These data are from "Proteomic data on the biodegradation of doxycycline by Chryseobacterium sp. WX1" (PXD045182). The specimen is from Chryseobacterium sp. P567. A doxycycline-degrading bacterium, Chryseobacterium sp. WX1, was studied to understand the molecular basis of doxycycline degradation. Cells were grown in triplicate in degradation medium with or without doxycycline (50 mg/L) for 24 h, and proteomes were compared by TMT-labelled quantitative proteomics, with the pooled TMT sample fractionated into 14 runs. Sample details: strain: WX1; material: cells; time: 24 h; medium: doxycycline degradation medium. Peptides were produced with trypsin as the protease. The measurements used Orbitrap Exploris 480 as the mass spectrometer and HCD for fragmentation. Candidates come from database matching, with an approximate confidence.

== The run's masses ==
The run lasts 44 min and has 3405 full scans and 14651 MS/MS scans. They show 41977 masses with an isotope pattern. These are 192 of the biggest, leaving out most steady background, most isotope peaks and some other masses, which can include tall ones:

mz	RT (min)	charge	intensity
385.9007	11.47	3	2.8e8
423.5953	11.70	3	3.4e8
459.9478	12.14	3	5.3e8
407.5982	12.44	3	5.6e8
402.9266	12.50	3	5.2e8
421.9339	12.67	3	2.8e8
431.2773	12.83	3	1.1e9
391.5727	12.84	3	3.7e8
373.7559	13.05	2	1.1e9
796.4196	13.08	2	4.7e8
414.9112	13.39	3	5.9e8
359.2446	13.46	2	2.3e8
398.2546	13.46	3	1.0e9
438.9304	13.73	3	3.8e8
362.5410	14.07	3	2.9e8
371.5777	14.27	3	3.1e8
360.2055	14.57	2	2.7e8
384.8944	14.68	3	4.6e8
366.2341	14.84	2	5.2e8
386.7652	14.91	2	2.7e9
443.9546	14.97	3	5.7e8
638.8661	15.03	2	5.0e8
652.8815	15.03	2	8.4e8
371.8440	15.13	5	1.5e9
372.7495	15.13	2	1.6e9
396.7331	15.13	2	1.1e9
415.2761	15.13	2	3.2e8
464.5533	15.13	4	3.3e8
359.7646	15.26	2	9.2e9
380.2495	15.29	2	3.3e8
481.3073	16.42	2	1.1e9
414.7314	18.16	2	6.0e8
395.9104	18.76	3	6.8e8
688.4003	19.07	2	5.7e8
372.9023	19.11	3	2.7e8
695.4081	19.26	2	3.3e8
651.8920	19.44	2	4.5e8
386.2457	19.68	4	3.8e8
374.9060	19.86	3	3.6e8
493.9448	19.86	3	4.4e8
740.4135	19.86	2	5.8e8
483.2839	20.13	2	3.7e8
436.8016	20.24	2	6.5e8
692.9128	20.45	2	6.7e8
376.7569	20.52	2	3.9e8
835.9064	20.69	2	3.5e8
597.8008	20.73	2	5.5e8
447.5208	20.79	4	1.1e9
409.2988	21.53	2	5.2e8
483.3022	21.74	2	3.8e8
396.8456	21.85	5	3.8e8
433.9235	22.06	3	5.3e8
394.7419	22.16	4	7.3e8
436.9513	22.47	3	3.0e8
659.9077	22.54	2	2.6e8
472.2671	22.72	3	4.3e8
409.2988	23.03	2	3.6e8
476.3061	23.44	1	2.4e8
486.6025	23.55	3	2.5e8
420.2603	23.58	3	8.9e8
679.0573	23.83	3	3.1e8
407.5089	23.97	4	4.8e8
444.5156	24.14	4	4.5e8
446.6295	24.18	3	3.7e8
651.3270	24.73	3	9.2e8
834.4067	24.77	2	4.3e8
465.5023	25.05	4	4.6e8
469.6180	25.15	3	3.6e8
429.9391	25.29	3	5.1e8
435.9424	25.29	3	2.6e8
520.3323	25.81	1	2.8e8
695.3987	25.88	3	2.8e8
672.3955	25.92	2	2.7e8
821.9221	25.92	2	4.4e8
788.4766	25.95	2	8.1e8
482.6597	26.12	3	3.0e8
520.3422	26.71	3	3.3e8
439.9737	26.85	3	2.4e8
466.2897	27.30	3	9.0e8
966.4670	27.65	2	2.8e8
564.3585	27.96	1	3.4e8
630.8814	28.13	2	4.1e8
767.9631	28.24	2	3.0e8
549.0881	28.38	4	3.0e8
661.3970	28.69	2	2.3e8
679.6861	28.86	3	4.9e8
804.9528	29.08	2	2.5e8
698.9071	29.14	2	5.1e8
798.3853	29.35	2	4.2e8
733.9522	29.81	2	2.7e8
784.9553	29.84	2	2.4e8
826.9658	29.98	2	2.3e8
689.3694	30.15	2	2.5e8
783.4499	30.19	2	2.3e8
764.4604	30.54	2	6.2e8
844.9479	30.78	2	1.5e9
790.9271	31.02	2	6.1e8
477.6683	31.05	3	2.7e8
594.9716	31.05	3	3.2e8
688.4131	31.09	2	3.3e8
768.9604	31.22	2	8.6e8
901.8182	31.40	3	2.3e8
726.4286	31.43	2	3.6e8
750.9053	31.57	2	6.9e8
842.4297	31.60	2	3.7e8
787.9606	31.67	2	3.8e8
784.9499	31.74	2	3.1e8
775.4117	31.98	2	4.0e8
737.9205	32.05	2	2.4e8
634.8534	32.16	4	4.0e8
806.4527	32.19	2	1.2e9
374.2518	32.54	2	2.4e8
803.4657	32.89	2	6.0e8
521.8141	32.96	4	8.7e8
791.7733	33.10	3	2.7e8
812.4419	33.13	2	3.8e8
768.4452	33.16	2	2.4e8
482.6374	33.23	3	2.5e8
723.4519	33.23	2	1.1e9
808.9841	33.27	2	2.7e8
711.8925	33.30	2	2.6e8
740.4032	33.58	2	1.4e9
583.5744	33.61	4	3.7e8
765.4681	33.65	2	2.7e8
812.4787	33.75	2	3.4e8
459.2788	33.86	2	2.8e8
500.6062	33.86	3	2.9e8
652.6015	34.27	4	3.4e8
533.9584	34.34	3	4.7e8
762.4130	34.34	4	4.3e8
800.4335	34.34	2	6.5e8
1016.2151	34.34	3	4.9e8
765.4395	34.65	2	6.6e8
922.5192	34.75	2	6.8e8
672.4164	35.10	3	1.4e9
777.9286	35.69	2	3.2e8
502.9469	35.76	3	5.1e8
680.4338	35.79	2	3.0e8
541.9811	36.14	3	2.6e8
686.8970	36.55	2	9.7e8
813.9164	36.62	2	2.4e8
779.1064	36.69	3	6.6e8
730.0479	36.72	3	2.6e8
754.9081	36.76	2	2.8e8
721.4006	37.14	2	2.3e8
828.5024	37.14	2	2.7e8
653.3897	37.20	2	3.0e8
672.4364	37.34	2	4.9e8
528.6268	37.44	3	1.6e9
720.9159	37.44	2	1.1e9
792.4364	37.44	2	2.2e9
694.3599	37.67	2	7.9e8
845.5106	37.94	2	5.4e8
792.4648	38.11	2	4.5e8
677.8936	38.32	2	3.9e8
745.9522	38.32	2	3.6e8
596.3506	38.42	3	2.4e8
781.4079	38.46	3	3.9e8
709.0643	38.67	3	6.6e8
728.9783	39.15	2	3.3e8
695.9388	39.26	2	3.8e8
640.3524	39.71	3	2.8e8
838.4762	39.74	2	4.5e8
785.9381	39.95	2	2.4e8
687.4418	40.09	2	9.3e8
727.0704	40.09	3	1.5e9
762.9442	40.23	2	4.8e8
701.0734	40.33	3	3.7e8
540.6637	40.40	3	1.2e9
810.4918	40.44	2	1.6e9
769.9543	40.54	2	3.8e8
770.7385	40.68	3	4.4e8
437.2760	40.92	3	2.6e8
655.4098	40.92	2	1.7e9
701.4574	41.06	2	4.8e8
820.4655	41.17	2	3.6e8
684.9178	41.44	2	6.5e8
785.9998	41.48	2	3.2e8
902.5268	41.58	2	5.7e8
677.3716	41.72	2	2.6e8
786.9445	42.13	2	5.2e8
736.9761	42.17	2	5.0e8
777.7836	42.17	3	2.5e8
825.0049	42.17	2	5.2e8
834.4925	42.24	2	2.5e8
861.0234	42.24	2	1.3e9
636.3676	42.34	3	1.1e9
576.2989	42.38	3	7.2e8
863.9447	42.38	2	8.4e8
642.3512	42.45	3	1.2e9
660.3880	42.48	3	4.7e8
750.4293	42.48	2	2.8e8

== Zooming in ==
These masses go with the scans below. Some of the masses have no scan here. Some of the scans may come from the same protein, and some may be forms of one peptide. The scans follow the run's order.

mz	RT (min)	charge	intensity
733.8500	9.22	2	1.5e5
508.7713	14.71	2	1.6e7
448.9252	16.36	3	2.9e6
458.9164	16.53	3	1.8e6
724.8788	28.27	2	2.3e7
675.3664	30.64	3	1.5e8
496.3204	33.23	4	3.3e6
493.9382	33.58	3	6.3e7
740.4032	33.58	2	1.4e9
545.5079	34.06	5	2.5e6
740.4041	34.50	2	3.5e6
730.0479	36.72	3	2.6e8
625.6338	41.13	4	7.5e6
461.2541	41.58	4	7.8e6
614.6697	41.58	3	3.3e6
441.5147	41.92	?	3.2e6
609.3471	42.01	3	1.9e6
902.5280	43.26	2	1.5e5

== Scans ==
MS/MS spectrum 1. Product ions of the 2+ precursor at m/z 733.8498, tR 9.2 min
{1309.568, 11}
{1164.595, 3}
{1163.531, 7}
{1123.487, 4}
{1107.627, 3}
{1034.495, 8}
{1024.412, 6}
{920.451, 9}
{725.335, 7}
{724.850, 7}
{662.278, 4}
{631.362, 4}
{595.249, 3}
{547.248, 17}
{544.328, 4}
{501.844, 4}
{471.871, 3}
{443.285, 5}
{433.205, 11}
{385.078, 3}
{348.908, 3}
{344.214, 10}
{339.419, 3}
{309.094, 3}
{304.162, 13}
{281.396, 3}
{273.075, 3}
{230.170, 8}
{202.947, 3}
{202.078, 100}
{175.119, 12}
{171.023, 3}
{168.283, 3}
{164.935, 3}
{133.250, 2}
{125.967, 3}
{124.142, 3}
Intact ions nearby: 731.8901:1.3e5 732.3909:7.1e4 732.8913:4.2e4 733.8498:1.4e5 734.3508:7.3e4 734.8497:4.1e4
Interpreted peaks:
y1 +R 175.119
y2 +E 304.162
y3 +E 433.205
y4 +N 547.248
y5 +N[+0.9840] 662.278
y9 1024.412
y10 +V 1123.487
b1 +[+229.1629]-N 344.214
b2 +V 443.285
b3 +T 544.328
b4 +S 631.362
b7 +SSN[+0.9840] 920.451
b8 +N 1034.495
b9 +E 1163.531
prec-H2O++ 724.850
prec-NH3++ 725.335
intact tag 230.170
Assignment: [+229.1629]-NVTSSSN[+0.9840]NEER
Estimated confidence: 99%
Also possible: none
Source protein: a variant or close relative of Small ribosomal subunit protein bS1 (AOB46_04880, A0A0N1KSP9, Chryseobacterium indologenes)

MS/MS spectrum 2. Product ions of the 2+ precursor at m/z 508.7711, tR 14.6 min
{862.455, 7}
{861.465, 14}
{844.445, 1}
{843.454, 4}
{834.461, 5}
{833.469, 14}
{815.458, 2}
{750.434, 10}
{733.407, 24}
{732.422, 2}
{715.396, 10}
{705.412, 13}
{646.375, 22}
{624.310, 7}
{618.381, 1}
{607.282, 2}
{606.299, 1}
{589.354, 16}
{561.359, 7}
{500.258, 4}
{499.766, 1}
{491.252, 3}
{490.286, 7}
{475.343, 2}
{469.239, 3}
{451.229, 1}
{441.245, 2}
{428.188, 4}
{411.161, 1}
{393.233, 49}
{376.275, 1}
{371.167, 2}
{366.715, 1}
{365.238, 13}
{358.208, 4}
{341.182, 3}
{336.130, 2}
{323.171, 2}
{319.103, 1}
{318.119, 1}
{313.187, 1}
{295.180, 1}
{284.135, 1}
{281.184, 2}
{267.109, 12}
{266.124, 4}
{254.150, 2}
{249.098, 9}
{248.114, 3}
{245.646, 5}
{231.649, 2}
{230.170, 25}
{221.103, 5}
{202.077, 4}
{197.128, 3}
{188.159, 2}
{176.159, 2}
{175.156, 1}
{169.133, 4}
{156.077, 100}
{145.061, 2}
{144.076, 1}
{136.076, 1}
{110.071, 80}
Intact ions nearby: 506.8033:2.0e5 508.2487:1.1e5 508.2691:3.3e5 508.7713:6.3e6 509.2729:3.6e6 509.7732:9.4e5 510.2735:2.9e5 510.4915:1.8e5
Interpreted peaks:
y1 +H 156.077
y2 +Q 284.135
y3 +S 371.167
y4 +G 428.188
y6 +PV 624.310
b1 +[+229.1629]-Y 393.233
b2 +P 490.286
b3 +V 589.354
b4 +G 646.375
b5 +S 733.407
b6 +Q 861.465
y2-H2O 266.124
y2-NH3 267.109
y4-NH3 411.161
y6-H2O 606.299
y6-NH3 607.282
b5-H2O 715.396
b6-H2O 843.454
b6-NH3 844.445
a1 365.238
a3 561.359
a4 618.381
a5 705.412
a6 833.469
prec-H2O++ 499.766
prec-NH3++ 500.258
int. GS 145.061
int. PV-CO 169.133
int. PV 197.128
int. PVG 254.150
int. PVGS 341.182
int. PVGSQ 469.239
immonium H 110.071
immonium Y 136.076
intact tag 230.170
Assignment: [+229.1629]-YPVGSQH
Estimated confidence: 99%
Also possible: none
Source protein: Small ribosomal subunit protein bS1 (AOB46_04880, A0A0N1KSP9, Chryseobacterium indologenes)

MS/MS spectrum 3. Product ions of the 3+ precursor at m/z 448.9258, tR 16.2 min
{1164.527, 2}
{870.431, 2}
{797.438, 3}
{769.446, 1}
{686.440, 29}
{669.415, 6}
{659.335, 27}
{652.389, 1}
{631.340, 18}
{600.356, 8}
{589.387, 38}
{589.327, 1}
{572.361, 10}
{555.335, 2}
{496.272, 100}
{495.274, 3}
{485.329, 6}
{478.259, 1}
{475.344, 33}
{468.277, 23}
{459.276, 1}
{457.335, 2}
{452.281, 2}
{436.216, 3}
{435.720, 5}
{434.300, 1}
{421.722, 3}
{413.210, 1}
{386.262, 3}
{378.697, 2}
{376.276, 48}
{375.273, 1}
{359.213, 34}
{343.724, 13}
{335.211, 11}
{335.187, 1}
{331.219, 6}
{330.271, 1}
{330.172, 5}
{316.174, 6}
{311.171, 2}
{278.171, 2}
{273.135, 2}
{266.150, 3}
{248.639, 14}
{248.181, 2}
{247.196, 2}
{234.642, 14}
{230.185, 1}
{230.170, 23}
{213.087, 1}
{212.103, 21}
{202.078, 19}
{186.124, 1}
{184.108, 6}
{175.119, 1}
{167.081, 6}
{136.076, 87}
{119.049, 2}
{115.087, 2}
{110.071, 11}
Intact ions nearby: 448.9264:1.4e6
Interpreted peaks:
y1 +K[+229.1629] 376.276
y2 +V 475.344
y3 +N 589.387
y4 +P 686.440
y4++ 343.724
b1 +[+229.1629]-E 359.213
b2 +H 496.272
b2++ 248.639
b3 +Y 659.335
b3++ 330.172
b4++ +P 378.697
b5 +N 870.431
b5++ 435.720
y2-H2O 457.335
y3-NH3 572.361
y4-NH3 669.415
y4-NH3++ 335.211
b2-H2O 478.259
a1 331.219
a2 468.277
a3 631.340
int. PN-CO 184.108
int. PN 212.103
int. PNV 311.171
immonium H 110.071
immonium Y 136.076
intact tag 230.170
Assignment: [+229.1629]-EHYPNVK[+229.1629]
Estimated confidence: 99%
Also possible: none
Source protein: Potassium transporter (EU348_13960, A0A411DPE9, Chryseobacterium indologenes)

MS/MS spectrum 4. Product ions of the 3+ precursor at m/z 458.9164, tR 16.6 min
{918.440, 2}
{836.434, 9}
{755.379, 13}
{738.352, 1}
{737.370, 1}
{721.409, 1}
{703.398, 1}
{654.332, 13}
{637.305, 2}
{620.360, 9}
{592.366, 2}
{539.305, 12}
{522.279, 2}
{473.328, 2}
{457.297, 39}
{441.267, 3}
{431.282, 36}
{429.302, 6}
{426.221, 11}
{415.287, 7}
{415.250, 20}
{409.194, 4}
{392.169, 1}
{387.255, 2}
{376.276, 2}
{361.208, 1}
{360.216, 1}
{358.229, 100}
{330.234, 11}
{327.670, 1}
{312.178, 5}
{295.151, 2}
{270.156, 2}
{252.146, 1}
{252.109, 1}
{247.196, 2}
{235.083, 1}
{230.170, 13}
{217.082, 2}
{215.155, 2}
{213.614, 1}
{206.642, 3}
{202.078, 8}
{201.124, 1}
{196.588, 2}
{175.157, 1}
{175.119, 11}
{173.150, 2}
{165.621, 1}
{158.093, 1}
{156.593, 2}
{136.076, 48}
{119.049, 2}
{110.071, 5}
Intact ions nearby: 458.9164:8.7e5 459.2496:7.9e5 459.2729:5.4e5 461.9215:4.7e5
Interpreted peaks:
y1 +R 175.119
y2 +H 312.178
y2++ 156.593
y3 +N 426.221
y3++ 213.614
y4 +L 539.305
y4++ 270.156
y5 +D 654.332
y5++ 327.670
y6 +T 755.379
y7 +Y 918.440
b1 +[+229.1629]-Q 358.229
b2 +V 457.297
b3 +Y 620.360
b4 +T 721.409
b5 +D 836.434
y1-NH3 158.093
y2-NH3 295.151
y3-NH3 409.194
y4-NH3 522.279
y5-NH3 637.305
y6-H2O 737.370
y6-NH3 738.352
b4-H2O 703.398
a1 330.234
a2 429.302
a3 592.366
int. TD 217.082
int. NH 252.109
immonium H 110.071
immonium Y 136.076
intact tag 230.170
Assignment: [+229.1629]-QVYTDLNHR
Estimated confidence: 99%
Also possible: none
Source protein: S9 family peptidase (EU348_10170, A0A411DME2, Chryseobacterium indologenes)

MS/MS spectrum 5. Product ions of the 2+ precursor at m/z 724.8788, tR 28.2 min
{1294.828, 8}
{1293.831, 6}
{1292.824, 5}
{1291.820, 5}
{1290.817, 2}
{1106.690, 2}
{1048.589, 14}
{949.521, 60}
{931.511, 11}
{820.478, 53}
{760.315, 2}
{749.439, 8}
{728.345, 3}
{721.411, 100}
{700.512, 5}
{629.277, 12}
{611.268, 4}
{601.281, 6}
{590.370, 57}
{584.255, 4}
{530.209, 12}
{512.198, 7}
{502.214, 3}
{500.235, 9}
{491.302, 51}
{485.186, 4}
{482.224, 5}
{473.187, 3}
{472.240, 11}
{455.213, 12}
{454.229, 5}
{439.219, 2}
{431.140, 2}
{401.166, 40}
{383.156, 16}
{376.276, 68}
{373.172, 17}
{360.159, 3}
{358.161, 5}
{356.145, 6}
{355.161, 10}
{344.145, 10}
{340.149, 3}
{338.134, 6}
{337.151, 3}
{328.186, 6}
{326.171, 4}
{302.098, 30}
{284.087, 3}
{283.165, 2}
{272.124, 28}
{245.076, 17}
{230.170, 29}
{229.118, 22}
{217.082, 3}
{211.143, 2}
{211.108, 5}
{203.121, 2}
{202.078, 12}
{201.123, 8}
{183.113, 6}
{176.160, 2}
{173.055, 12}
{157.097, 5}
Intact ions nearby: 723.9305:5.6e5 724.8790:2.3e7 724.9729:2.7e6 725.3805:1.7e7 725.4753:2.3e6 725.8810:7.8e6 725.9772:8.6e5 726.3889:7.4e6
Interpreted peaks:
y1 +K[+229.1629] 376.276
y2 +D 491.302
y3 +V 590.370
y4 +M 721.411
y5 +V 820.478
y6 +E 949.521
y7 +V 1048.589
b2 +VG 157.097
b3 +D 272.124
b4 +E 401.166
b5 +V 500.235
b6 +E 629.277
b7 +V 728.345
y6-H2O 931.511
b4-H2O 383.156
b5-H2O 482.224
b6-H2O 611.268
a4 373.172
a5 472.240
a6 601.281
int. GD 173.055
int. EV-CO 201.123
int. EV-H2O 211.108
int. DE-CO 217.082
int. EV 229.118
int. DE 245.076
int. GDE-H2O 284.087
int. GDE 302.098
int. VEV 328.186
int. EVE-H2O 340.149
int. DEV 344.145
int. EVE 358.161
int. EVM 360.159
int. DEVE 473.187
intact tag 230.170
Assignment: VGDEVEVMVDK[+229.1629]
Estimated confidence: 99%
Also possible: none
Source protein: Small ribosomal subunit protein bS1 (AOB46_04880, A0A0N1KSP9, Chryseobacterium indologenes)

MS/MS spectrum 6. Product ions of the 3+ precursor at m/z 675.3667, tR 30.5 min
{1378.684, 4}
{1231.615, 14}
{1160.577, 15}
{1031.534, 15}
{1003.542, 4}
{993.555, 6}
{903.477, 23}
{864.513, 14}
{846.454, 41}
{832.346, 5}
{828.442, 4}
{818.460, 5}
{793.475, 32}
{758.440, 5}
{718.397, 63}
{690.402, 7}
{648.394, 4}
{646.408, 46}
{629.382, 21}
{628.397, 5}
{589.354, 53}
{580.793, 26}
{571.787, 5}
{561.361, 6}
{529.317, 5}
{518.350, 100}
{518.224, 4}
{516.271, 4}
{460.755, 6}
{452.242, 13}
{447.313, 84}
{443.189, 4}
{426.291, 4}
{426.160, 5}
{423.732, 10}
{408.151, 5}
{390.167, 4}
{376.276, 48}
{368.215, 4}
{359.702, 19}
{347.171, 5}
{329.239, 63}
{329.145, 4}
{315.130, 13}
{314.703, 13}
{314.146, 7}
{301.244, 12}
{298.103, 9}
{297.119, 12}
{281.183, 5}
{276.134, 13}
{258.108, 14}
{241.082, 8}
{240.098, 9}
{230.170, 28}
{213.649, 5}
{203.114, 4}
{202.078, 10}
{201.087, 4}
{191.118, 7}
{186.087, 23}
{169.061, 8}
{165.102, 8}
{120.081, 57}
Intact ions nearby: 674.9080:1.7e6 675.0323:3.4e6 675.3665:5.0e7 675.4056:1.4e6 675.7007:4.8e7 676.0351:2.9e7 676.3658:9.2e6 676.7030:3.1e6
Interpreted peaks:
y1 +K[+229.1629] 376.276
y2 +A 447.313
y3 +A 518.350
y4 +Q 646.408
y5 +F 793.475
y6 +A 864.513
y7 +E 993.555
b1 +[+229.1629]-V 329.239
b2 +P 426.291
b3 +Y 589.354
b4 +E 718.397
b5 +Q 846.454
b6 +G 903.477
b7 +Q 1031.534
b8 +E 1160.577
b9 +A 1231.615
b10 +F 1378.684
y4-H2O 628.397
y4-NH3 629.382
b5-H2O 828.442
a1 301.244
a3 561.361
a4 690.402
a5 818.460
a7 1003.542
int. QG 186.087
int. EA 201.087
int. EQ-H2O 240.098
int. EQ 258.108
int. FQ 276.134
int. EQG-H2O 297.119
int. QGQ 314.146
int. EQG 315.130
int. QEA 329.145
int. AFQ 347.171
int. PYE 390.167
int. EQGQ 443.189
int. PYEQ 518.224
immonium F 120.081
intact tag 230.170
Assignment: [+229.1629]-VPYEQGQEAFQAAK[+229.1629]
Estimated confidence: 99%
Also possible: none
Source protein: a variant or close relative of S9 family peptidase (EU348_10170, A0A411DME2, Chryseobacterium indologenes)

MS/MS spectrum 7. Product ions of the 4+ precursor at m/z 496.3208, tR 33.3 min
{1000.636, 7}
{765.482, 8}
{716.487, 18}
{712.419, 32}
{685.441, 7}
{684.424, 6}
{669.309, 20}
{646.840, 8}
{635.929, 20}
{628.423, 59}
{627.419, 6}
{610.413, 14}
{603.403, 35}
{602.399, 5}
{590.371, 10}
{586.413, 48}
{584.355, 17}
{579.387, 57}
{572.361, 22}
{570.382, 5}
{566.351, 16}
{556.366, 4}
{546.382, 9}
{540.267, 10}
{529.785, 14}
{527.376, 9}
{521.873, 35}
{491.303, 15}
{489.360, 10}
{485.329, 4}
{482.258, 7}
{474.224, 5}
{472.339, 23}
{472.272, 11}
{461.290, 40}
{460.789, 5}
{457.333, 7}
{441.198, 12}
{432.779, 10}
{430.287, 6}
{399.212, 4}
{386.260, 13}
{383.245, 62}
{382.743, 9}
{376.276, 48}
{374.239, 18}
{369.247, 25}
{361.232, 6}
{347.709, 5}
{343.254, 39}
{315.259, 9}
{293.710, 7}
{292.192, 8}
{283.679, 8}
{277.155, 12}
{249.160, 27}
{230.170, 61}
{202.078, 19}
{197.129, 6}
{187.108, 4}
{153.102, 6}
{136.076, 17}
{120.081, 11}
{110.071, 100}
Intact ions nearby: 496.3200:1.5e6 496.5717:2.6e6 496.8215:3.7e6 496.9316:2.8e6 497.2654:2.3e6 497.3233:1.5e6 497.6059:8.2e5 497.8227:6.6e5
Interpreted peaks:
y1 +K[+229.1629] 376.276
y2 +I 489.360
y3 +P 586.413
y3++ 293.710
y4++ +K[+229.1629] 472.339
y5++ +V 521.873
y6++ +D 579.387
y7++ +I 635.929
b1 +[+229.1629]-L 343.254
b4 +PGS 584.355
b5 +Q 712.419
y6-H2O++ 570.382
y7-NH3++ 627.419
b4-H2O 566.351
a1 315.259
a4 556.366
a5 684.424
int. DVK[+229.1629] 572.361
int. IDVK[+229.1629] 685.441
intact tag 230.170
Assignment: [+229.1629]-LPGSQIDVK[+229.1629]PIK[+229.1629]
Estimated confidence: 99%
Also possible: none
Source protein: Small ribosomal subunit protein bS1 (AOB46_04880, A0A0N1KSP9, Chryseobacterium indologenes)

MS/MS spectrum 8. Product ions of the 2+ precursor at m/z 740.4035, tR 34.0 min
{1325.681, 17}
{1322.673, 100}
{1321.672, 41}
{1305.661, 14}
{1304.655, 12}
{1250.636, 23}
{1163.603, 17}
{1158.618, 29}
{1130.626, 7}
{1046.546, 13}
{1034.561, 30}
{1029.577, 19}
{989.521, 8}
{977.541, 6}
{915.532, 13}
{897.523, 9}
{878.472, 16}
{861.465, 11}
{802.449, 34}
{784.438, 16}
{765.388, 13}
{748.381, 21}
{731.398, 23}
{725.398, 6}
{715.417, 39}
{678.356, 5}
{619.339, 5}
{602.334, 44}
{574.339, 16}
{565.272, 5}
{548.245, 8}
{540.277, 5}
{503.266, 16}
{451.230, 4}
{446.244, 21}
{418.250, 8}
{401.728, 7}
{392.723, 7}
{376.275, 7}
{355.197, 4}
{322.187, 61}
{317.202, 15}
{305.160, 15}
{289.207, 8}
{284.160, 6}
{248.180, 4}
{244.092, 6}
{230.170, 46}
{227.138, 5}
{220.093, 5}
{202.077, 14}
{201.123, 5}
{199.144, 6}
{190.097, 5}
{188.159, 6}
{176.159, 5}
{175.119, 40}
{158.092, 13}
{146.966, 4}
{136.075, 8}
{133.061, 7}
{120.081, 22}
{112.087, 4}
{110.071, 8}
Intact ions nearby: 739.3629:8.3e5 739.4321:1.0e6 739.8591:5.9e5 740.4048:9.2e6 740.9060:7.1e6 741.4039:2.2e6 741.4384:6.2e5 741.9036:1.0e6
Interpreted peaks:
y1 +R 175.119
y2 +F 322.187
y3 +E 451.230
y4 +N 565.272
y5 +L 678.356
y6 +S 765.388
y7 +I 878.472
y8 +V 977.541
y9 +G 1034.561
y10 +E 1163.603
b1 +[+229.1629]-S 317.202
b2 +E 446.244
b3 +G 503.266
b4 +V 602.334
b5 +I 715.417
b6 +S 802.449
b7 +L 915.532
b8 +N 1029.577
b9 +E 1158.618
y1-NH3 158.092
y2-NH3 305.160
y4-NH3 548.245
b6-H2O 784.438
b7-H2O 897.523
a1 289.207
a2 418.250
a4 574.339
a9 1130.626
prec-H2O++ 731.398
int. IS 201.123
int. NE 244.092
immonium R-NH3 112.087
immonium F 120.081
intact tag 230.170
Assignment: [+229.1629]-SEGVISLNEFR
Estimated confidence: 99%
Also possible: none
Source protein: Small ribosomal subunit protein bS1 (AOB46_04880, A0A0N1KSP9, Chryseobacterium indologenes)

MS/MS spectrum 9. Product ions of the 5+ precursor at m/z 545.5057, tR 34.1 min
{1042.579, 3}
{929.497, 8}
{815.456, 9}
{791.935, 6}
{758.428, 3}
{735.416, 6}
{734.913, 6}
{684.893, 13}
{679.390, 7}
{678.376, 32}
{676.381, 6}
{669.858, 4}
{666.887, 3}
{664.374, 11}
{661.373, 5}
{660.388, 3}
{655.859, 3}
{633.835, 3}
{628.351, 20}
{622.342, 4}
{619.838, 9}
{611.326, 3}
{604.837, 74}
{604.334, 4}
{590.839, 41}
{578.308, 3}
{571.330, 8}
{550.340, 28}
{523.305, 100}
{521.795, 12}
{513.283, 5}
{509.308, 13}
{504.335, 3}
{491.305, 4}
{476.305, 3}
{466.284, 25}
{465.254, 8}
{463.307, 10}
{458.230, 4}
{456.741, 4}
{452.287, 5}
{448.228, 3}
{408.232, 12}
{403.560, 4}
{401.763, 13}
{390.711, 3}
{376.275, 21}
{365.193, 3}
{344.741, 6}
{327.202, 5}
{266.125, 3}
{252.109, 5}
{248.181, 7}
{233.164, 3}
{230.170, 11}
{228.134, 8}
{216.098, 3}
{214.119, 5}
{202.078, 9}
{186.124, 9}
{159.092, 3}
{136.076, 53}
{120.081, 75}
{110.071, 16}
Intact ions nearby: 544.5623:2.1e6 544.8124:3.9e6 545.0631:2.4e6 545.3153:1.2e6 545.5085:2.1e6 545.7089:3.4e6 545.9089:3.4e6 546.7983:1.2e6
Interpreted peaks:
y1 +K[+229.1629] 376.275
y2 +S 463.307
y3 +S 550.340
y5 +HQ 815.456
y5++ 408.232
y6 +N 929.497
y6++ 465.254
y7 +L 1042.579
y7++ 521.795
y8++ +V 571.330
y9++ +N 628.351
y10++ +L 684.893
y11++ +F 758.428
b2++ +[+229.1629]-TK[+229.1629] 344.741
b3++ +N 401.763
b4++ +E 466.284
b5++ +N 523.305
b6++ +Y 604.837
b7++ +F 678.376
b8++ +L 734.913
b9++ +N 791.935
y4-H2O 660.388
y4-NH3 661.373
y6-NH3++ 456.741
y7-NH3++ 513.283
y9-NH3++ 619.838
y10-NH3++ 676.381
b7-NH3++ 669.858
int. NV-CO 186.124
int. NV 214.119
int. QS 216.098
int. LN 228.134
int. NH 252.109
int. HQ 266.125
int. LNV 327.202
int. LNH 365.193
immonium H 110.071
immonium F 120.081
immonium Y 136.076
intact tag 230.170
b8++ 13C 735.416
Assignment: [+229.1629]-TK[+229.1629]NENYFLNVLNHQSSK[+229.1629]
Estimated confidence: 99%
Also possible: none
Source protein: S9 family peptidase (EU348_10170, A0A411DME2, Chryseobacterium indologenes)

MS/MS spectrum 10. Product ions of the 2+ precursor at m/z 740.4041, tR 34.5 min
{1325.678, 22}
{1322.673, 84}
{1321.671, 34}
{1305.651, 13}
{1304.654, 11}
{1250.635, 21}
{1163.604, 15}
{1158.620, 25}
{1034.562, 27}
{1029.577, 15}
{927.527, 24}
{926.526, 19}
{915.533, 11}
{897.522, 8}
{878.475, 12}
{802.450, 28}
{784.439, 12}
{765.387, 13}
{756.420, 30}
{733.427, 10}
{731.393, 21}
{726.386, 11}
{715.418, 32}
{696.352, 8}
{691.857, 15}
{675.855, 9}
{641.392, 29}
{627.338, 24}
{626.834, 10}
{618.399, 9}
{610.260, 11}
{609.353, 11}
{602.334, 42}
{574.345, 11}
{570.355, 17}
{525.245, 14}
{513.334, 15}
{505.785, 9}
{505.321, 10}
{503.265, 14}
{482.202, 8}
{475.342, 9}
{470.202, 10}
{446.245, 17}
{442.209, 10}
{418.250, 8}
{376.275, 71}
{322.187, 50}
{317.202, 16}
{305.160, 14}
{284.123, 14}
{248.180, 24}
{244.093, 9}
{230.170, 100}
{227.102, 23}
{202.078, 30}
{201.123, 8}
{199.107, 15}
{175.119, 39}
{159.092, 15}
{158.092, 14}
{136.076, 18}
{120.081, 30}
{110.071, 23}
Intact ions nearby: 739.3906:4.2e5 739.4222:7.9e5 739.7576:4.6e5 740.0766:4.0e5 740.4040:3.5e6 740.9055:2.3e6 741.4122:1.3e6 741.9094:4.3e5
Same precursor as scan 8. Recurring here: scan 8's b8, b9, y1, y2, y6, y7, y9 and y10.
Interpreted peaks:
y1 +R 175.119
y2 +F 322.187
y6 765.387
y7 +I 878.475
y9 +GV 1034.562
y10 +E 1163.604
b1 +[+229.1629]-S 317.202
b2 +E 446.245
b3 +G 503.265
b4 +V 602.334
b5 +I 715.418
b6 +S 802.450
b7 +L 915.533
b8 +N 1029.577
b9 +E 1158.620
y1-NH3 158.092
y2-NH3 305.160
b6-H2O 784.439
b7-H2O 897.522
a2 418.250
prec-H2O++ 731.393
immonium F 120.081
intact tag 230.170
Assignment: [+229.1629]-SEGVISLNEFR
Estimated confidence: 99%
Also possible: none
Source protein: Small ribosomal subunit protein bS1 (AOB46_04880, A0A0N1KSP9, Chryseobacterium indologenes)

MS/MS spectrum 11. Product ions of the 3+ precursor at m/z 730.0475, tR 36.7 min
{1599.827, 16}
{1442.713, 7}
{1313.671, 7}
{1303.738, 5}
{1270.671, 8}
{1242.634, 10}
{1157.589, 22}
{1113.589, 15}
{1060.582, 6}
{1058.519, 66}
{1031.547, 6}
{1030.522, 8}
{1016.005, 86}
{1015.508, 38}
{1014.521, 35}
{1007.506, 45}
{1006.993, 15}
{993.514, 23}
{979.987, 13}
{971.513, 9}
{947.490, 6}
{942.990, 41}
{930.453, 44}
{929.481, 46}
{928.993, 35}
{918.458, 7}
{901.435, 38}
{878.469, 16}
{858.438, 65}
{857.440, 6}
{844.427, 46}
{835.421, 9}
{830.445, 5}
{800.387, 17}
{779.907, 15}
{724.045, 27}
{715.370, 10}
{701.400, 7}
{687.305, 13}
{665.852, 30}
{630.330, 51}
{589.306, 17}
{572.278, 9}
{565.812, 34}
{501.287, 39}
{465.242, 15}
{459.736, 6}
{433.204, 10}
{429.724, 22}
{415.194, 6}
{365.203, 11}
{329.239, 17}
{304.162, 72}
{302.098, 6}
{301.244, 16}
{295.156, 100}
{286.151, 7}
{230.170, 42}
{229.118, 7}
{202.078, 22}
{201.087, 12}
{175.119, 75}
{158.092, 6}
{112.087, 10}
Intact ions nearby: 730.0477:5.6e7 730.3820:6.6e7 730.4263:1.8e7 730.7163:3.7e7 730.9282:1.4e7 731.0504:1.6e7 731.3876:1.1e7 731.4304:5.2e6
Interpreted peaks:
y1 +R 175.119
y2 +E 304.162
y3 +E 433.204
y4 +R 589.306
y4++ 295.156
y7 +TLD 918.458
y7++ 459.736
y8 +L 1031.547
y9++ +V 565.812
y11++ +AE 665.852
y13++ +VE 779.907
y14++ +E 844.427
y16++ +GD 930.453
b1 +[+229.1629]-V 329.239
b3 +GD 501.287
b4 +E 630.330
b6 +VE 858.438
b7 +A 929.481
b8 +E 1058.519
b9 +V 1157.589
b10 +L 1270.671
b13 +TLD 1599.827
b14++ +R 878.469
b15++ +E 942.990
b16++ +E 1007.506
y1-NH3 158.092
y2-H2O 286.151
y3-H2O 415.194
y4-NH3 572.278
y5-NH3 687.305
y6-NH3 800.387
y7-NH3 901.435
y8-NH3 1014.521
y9-NH3 1113.589
y10-NH3 1242.634
y11-NH3 1313.671
y12-NH3 1442.713
y14-H2O++ 835.421
a1 301.244
a6 830.445
a8 1030.522
prec-H2O+++ 724.045
int. EA 201.087
int. EV 229.118
int. GDE 302.098
immonium R-NH3 112.087
intact tag 230.170
Assignment: [+229.1629]-VGDEVEAEVLTLDREER
Estimated confidence: 99%
Also possible: none
Source protein: Small ribosomal subunit protein bS1 (AOB46_04880, A0A0N1KSP9, Chryseobacterium indologenes)

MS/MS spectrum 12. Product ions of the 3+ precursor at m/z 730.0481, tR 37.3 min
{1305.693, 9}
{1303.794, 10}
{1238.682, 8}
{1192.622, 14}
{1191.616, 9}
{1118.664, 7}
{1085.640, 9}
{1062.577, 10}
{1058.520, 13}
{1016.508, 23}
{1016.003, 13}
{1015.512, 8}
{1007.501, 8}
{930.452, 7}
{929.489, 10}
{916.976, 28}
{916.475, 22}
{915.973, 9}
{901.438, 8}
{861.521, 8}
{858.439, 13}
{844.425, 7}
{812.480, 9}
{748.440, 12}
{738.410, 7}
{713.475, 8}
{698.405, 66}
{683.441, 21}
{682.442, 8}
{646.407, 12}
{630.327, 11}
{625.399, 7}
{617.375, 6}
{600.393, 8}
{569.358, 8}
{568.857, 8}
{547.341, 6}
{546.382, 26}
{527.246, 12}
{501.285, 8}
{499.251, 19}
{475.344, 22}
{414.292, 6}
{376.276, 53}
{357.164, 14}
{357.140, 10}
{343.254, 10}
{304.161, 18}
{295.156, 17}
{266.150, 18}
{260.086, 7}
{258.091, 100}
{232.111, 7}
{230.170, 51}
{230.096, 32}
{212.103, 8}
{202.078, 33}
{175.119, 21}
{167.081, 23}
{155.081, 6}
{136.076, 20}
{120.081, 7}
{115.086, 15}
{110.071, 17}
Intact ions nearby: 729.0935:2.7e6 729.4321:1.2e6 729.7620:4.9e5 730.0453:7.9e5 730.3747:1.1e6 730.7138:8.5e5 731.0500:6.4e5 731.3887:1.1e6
The same precursor as scan 11. The peaks in common include that scan's b4, b6, b8, y1, y2, y4++, y14++ and y16++.
Interpreted peaks:
y1 +R 175.119
y2 +E 304.161
y4++ +RE 295.156
y14++ 844.425
y16++ +GD 930.452
b3 +[+229.1629]-VGD 501.285
b4 +E 630.327
b6 +VE 858.439
b8 +AE 1058.520
y7-NH3 901.438
intact tag 230.170
Assignment: [+229.1629]-VGDEVEAEVLTLDREER
Estimated confidence: 90%
Also possible: none
Source protein: Small ribosomal subunit protein bS1 (AOB46_04880, A0A0N1KSP9, Chryseobacterium indologenes)

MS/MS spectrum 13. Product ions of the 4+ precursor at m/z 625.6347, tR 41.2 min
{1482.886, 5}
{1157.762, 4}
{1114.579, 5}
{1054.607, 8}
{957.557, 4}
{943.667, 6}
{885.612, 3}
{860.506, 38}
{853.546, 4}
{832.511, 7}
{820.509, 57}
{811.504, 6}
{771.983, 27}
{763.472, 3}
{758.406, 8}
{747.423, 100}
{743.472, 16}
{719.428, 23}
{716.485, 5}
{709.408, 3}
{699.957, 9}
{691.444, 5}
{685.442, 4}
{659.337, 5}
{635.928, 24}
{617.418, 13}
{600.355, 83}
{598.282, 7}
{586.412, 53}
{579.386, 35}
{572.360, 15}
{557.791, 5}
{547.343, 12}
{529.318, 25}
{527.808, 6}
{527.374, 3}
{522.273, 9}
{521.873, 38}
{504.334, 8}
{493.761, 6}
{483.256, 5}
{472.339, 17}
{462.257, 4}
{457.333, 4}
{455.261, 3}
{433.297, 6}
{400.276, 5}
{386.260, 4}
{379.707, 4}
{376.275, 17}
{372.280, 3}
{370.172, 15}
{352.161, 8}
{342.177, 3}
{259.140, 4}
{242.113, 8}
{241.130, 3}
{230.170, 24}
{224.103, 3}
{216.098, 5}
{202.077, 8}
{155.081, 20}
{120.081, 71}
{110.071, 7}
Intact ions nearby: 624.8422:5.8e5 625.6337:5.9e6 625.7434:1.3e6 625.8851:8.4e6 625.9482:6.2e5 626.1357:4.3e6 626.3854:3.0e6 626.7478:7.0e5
Compared with scan 7, this peptide measures about 517.26 Da heavier. The peaks in common include scan 7's y1, y3, y4++, y5++, y6++ and y7++. Shifted by that mass: that scan's b1 to 860.506 (b6 here).
Interpreted peaks:
y1 +K[+229.1629] 376.275
y3 +PI 586.412
y4 +K[+229.1629] 943.667
y4++ 472.339
y5++ +V 521.873
y6 +D 1157.762
y6++ 579.386
y7++ +I 635.928
y8++ +Q 699.957
y9++ +S 743.472
y10++ +G 771.983
y11++ +P 820.509
y11+++ 547.343
b2 +[+229.1629]-GI 400.276
b3 +E 529.318
b4 +A 600.355
b5 +F 747.423
b6 +L 860.506
b7 +P 957.557
y8-NH3++ 691.444
y10-NH3++ 763.472
y11-H2O++ 811.504
a2 372.280
a4 572.360
a5 719.428
a6 832.511
int. PG 155.081
int. SQ 216.098
int. PGS-H2O 224.103
int. PGS 242.113
int. PGSQ 370.172
int. VK[+229.1629] 457.333
int. PGSQI 483.256
int. PGSQID 598.282
int. IDVK[+229.1629] 685.442
immonium F 120.081
intact tag 230.170
Assignment: [+229.1629]-GIEAFLPGSQIDVK[+229.1629]PIK[+229.1629]
Estimated confidence: 99%
Also possible: none
Source protein: Small ribosomal subunit protein bS1 (AOB46_04880, A0A0N1KSP9, Chryseobacterium indologenes)

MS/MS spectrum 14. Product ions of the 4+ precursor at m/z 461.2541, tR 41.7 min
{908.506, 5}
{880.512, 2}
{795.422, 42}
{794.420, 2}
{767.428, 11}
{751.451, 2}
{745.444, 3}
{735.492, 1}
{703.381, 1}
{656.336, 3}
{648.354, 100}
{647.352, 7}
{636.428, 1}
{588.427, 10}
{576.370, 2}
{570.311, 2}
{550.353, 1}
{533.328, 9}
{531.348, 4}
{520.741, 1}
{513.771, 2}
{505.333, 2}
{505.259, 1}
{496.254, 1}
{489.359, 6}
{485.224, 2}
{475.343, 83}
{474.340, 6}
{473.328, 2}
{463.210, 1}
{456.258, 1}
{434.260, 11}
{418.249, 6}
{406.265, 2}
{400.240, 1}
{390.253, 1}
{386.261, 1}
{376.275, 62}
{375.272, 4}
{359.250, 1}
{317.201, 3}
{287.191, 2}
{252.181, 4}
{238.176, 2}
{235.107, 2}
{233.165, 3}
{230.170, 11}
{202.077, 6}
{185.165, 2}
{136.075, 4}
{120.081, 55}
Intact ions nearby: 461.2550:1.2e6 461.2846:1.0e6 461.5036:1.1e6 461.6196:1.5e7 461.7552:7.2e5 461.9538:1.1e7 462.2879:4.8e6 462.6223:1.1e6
Interpreted peaks:
y1 +K[+229.1629] 376.275
y2 +L 489.359
y7++ 513.771
y8++ +I 570.311
y10++ +GD 656.336
b1 +[+229.1629]-S 317.201
b2 +T 418.249
b5 +LGD 703.381
y1-NH3 359.250
y7-NH3++ 505.259
b2-H2O 400.240
a2 390.253
intact tag 230.170
Assignment: [+229.1629]-STLGDIDALAELK[+229.1629] and a calcium ion in place of two protons (+37.947 Da), position not fixed by the fragments
Estimated confidence: 90%
Also possible: none
Source protein: Small ribosomal subunit protein bS1 (AOB46_04880, A0A0N1KSP9, Chryseobacterium indologenes)

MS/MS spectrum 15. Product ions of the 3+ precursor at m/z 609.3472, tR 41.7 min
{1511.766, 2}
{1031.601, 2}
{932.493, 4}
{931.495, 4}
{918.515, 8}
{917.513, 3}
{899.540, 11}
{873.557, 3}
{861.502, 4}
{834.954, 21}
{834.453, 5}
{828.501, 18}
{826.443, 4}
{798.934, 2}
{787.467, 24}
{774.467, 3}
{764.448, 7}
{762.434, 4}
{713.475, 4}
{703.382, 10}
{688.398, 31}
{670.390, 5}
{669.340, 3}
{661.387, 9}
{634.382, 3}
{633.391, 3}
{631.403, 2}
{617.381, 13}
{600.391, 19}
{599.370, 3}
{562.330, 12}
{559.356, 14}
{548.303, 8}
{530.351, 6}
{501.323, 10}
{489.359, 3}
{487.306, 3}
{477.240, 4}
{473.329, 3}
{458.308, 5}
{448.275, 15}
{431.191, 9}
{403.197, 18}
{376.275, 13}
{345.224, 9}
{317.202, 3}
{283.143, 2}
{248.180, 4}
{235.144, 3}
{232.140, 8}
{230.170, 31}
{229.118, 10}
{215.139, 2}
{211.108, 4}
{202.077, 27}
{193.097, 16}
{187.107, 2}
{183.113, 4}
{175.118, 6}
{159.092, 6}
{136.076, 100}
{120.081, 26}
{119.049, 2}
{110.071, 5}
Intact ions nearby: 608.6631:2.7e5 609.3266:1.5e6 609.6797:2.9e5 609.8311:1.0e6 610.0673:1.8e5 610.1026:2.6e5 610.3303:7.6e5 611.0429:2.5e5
Interpreted peaks:
y1 +K[+229.1629] 376.275
y2 +L 489.359
y4++ +AE 345.224
y6 +AL 873.557
y8++ +ID[+21.9819] 562.330
b1 +[+229.1629]-S 317.202
b5 703.382
y3-H2O 600.391
intact tag 230.170
Assignment: [+229.1629]-STLGDIDALAELK[+229.1629] plus a sodium ion in place of a proton (+21.982 Da), site not determined
Estimated confidence: 40%
Also possible: none
Source protein: Small ribosomal subunit protein bS1 (AOB46_04880, A0A0N1KSP9, Chryseobacterium indologenes), if the peptide is right

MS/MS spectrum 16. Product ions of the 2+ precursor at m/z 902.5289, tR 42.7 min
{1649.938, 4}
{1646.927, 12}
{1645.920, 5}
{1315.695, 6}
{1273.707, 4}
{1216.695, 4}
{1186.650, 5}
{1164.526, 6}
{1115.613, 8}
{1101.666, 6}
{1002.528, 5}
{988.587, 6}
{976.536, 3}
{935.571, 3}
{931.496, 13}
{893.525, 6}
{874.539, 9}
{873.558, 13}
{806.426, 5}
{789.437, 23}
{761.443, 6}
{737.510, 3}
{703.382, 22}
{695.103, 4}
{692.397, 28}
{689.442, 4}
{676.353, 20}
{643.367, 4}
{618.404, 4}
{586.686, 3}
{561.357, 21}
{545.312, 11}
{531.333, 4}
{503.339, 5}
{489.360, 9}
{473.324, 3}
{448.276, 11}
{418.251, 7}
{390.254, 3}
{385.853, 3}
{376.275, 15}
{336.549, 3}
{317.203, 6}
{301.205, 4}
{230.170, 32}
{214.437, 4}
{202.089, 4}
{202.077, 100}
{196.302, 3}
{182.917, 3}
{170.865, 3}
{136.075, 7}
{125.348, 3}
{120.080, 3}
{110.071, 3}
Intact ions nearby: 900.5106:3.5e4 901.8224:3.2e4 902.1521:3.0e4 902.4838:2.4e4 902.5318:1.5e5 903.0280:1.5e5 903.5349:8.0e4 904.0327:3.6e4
Relative to scan 14, the neutral mass is about 37.94 Da lighter. Shared peaks include that scan's b1, b2, b5, y1 and y2.
Interpreted peaks:
y1 +K[+229.1629] 376.275
y2 +L 489.360
y3 +E 618.404
y4 +A 689.442
y6 +AL 873.558
y7 +D 988.587
y8 +I 1101.666
y9 +D 1216.695
y10 +G 1273.707
b1 +[+229.1629]-S 317.203
b2 +T 418.251
b3 +L 531.333
b5 +GD 703.382
b7 +ID 931.496
b8 +A 1002.528
b9 +L 1115.613
b10 +A 1186.650
b11 +E 1315.695
a2 390.254
a3 503.339
prec-H2O++ 893.525
intact tag 230.170
Assignment: [+229.1629]-STLGDIDALAELK[+229.1629]
Estimated confidence: 99%
Also possible: none
Source protein: Small ribosomal subunit protein bS1 (AOB46_04880, A0A0N1KSP9, Chryseobacterium indologenes)

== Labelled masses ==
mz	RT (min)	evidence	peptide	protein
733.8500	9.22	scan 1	[+229.1629]-NVTSSSN[+0.9840]NEER	a variant or close relative of Small ribosomal subunit protein bS1 (A0A0N1KSP9)
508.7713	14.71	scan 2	[+229.1629]-YPVGSQH	Small ribosomal subunit protein bS1 (A0A0N1KSP9)
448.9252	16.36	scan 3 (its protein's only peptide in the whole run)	[+229.1629]-EHYPNVK[+229.1629]	Potassium transporter (A0A411DPE9) (rests on one peptide)
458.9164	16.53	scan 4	[+229.1629]-QVYTDLNHR	S9 family peptidase (A0A411DME2)
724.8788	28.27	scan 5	VGDEVEVMVDK[+229.1629]	Small ribosomal subunit protein bS1 (A0A0N1KSP9)
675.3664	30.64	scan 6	[+229.1629]-VPYEQGQEAFQAAK[+229.1629]	a variant or close relative of S9 family peptidase (A0A411DME2)
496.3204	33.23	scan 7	[+229.1629]-LPGSQIDVK[+229.1629]PIK[+229.1629]	Small ribosomal subunit protein bS1 (A0A0N1KSP9)
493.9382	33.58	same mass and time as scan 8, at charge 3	[+229.1629]-SEGVISLNEFR	Small ribosomal subunit protein bS1 (A0A0N1KSP9)
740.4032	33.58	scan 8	[+229.1629]-SEGVISLNEFR	Small ribosomal subunit protein bS1 (A0A0N1KSP9)
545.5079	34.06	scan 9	[+229.1629]-TK[+229.1629]NENYFLNVLNHQSSK[+229.1629]	S9 family peptidase (A0A411DME2)
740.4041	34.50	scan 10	[+229.1629]-SEGVISLNEFR	Small ribosomal subunit protein bS1 (A0A0N1KSP9)
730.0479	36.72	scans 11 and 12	[+229.1629]-VGDEVEAEVLTLDREER	Small ribosomal subunit protein bS1 (A0A0N1KSP9)
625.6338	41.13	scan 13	[+229.1629]-GIEAFLPGSQIDVK[+229.1629]PIK[+229.1629]	Small ribosomal subunit protein bS1 (A0A0N1KSP9)
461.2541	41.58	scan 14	[+229.1629]-STLGDIDALAELK[+229.1629], carrying a calcium ion in place of two protons (+37.947 Da) at an undetermined site	Small ribosomal subunit protein bS1 (A0A0N1KSP9)
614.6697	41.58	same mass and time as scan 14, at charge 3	[+229.1629]-STLGDIDALAELK[+229.1629] and a calcium ion in place of two protons (+37.947 Da), position not fixed by the fragments	Small ribosomal subunit protein bS1 (A0A0N1KSP9)
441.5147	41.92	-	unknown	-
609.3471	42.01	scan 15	[+229.1629]-STLGDIDALAELK[+229.1629] and a sodium ion in place of a proton (+21.982 Da), position not fixed by the fragments (only a guess)	Small ribosomal subunit protein bS1 (A0A0N1KSP9), if the peptide is right
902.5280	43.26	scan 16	[+229.1629]-STLGDIDALAELK[+229.1629]	Small ribosomal subunit protein bS1 (A0A0N1KSP9)

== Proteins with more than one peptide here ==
- Scans 1, 2, 5, 7, 8, 10, 11, 12, 13, 14 and 16: 8 peptides of Small ribosomal subunit protein bS1 (AOB46_04880, A0A0N1KSP9, Chryseobacterium indologenes) or of its close relatives. Scan 15 may belong here too.
- Scans 4, 6 and 9: 3 peptides of S9 family peptidase (EU348_10170, A0A411DME2, Chryseobacterium indologenes) or of its close relatives.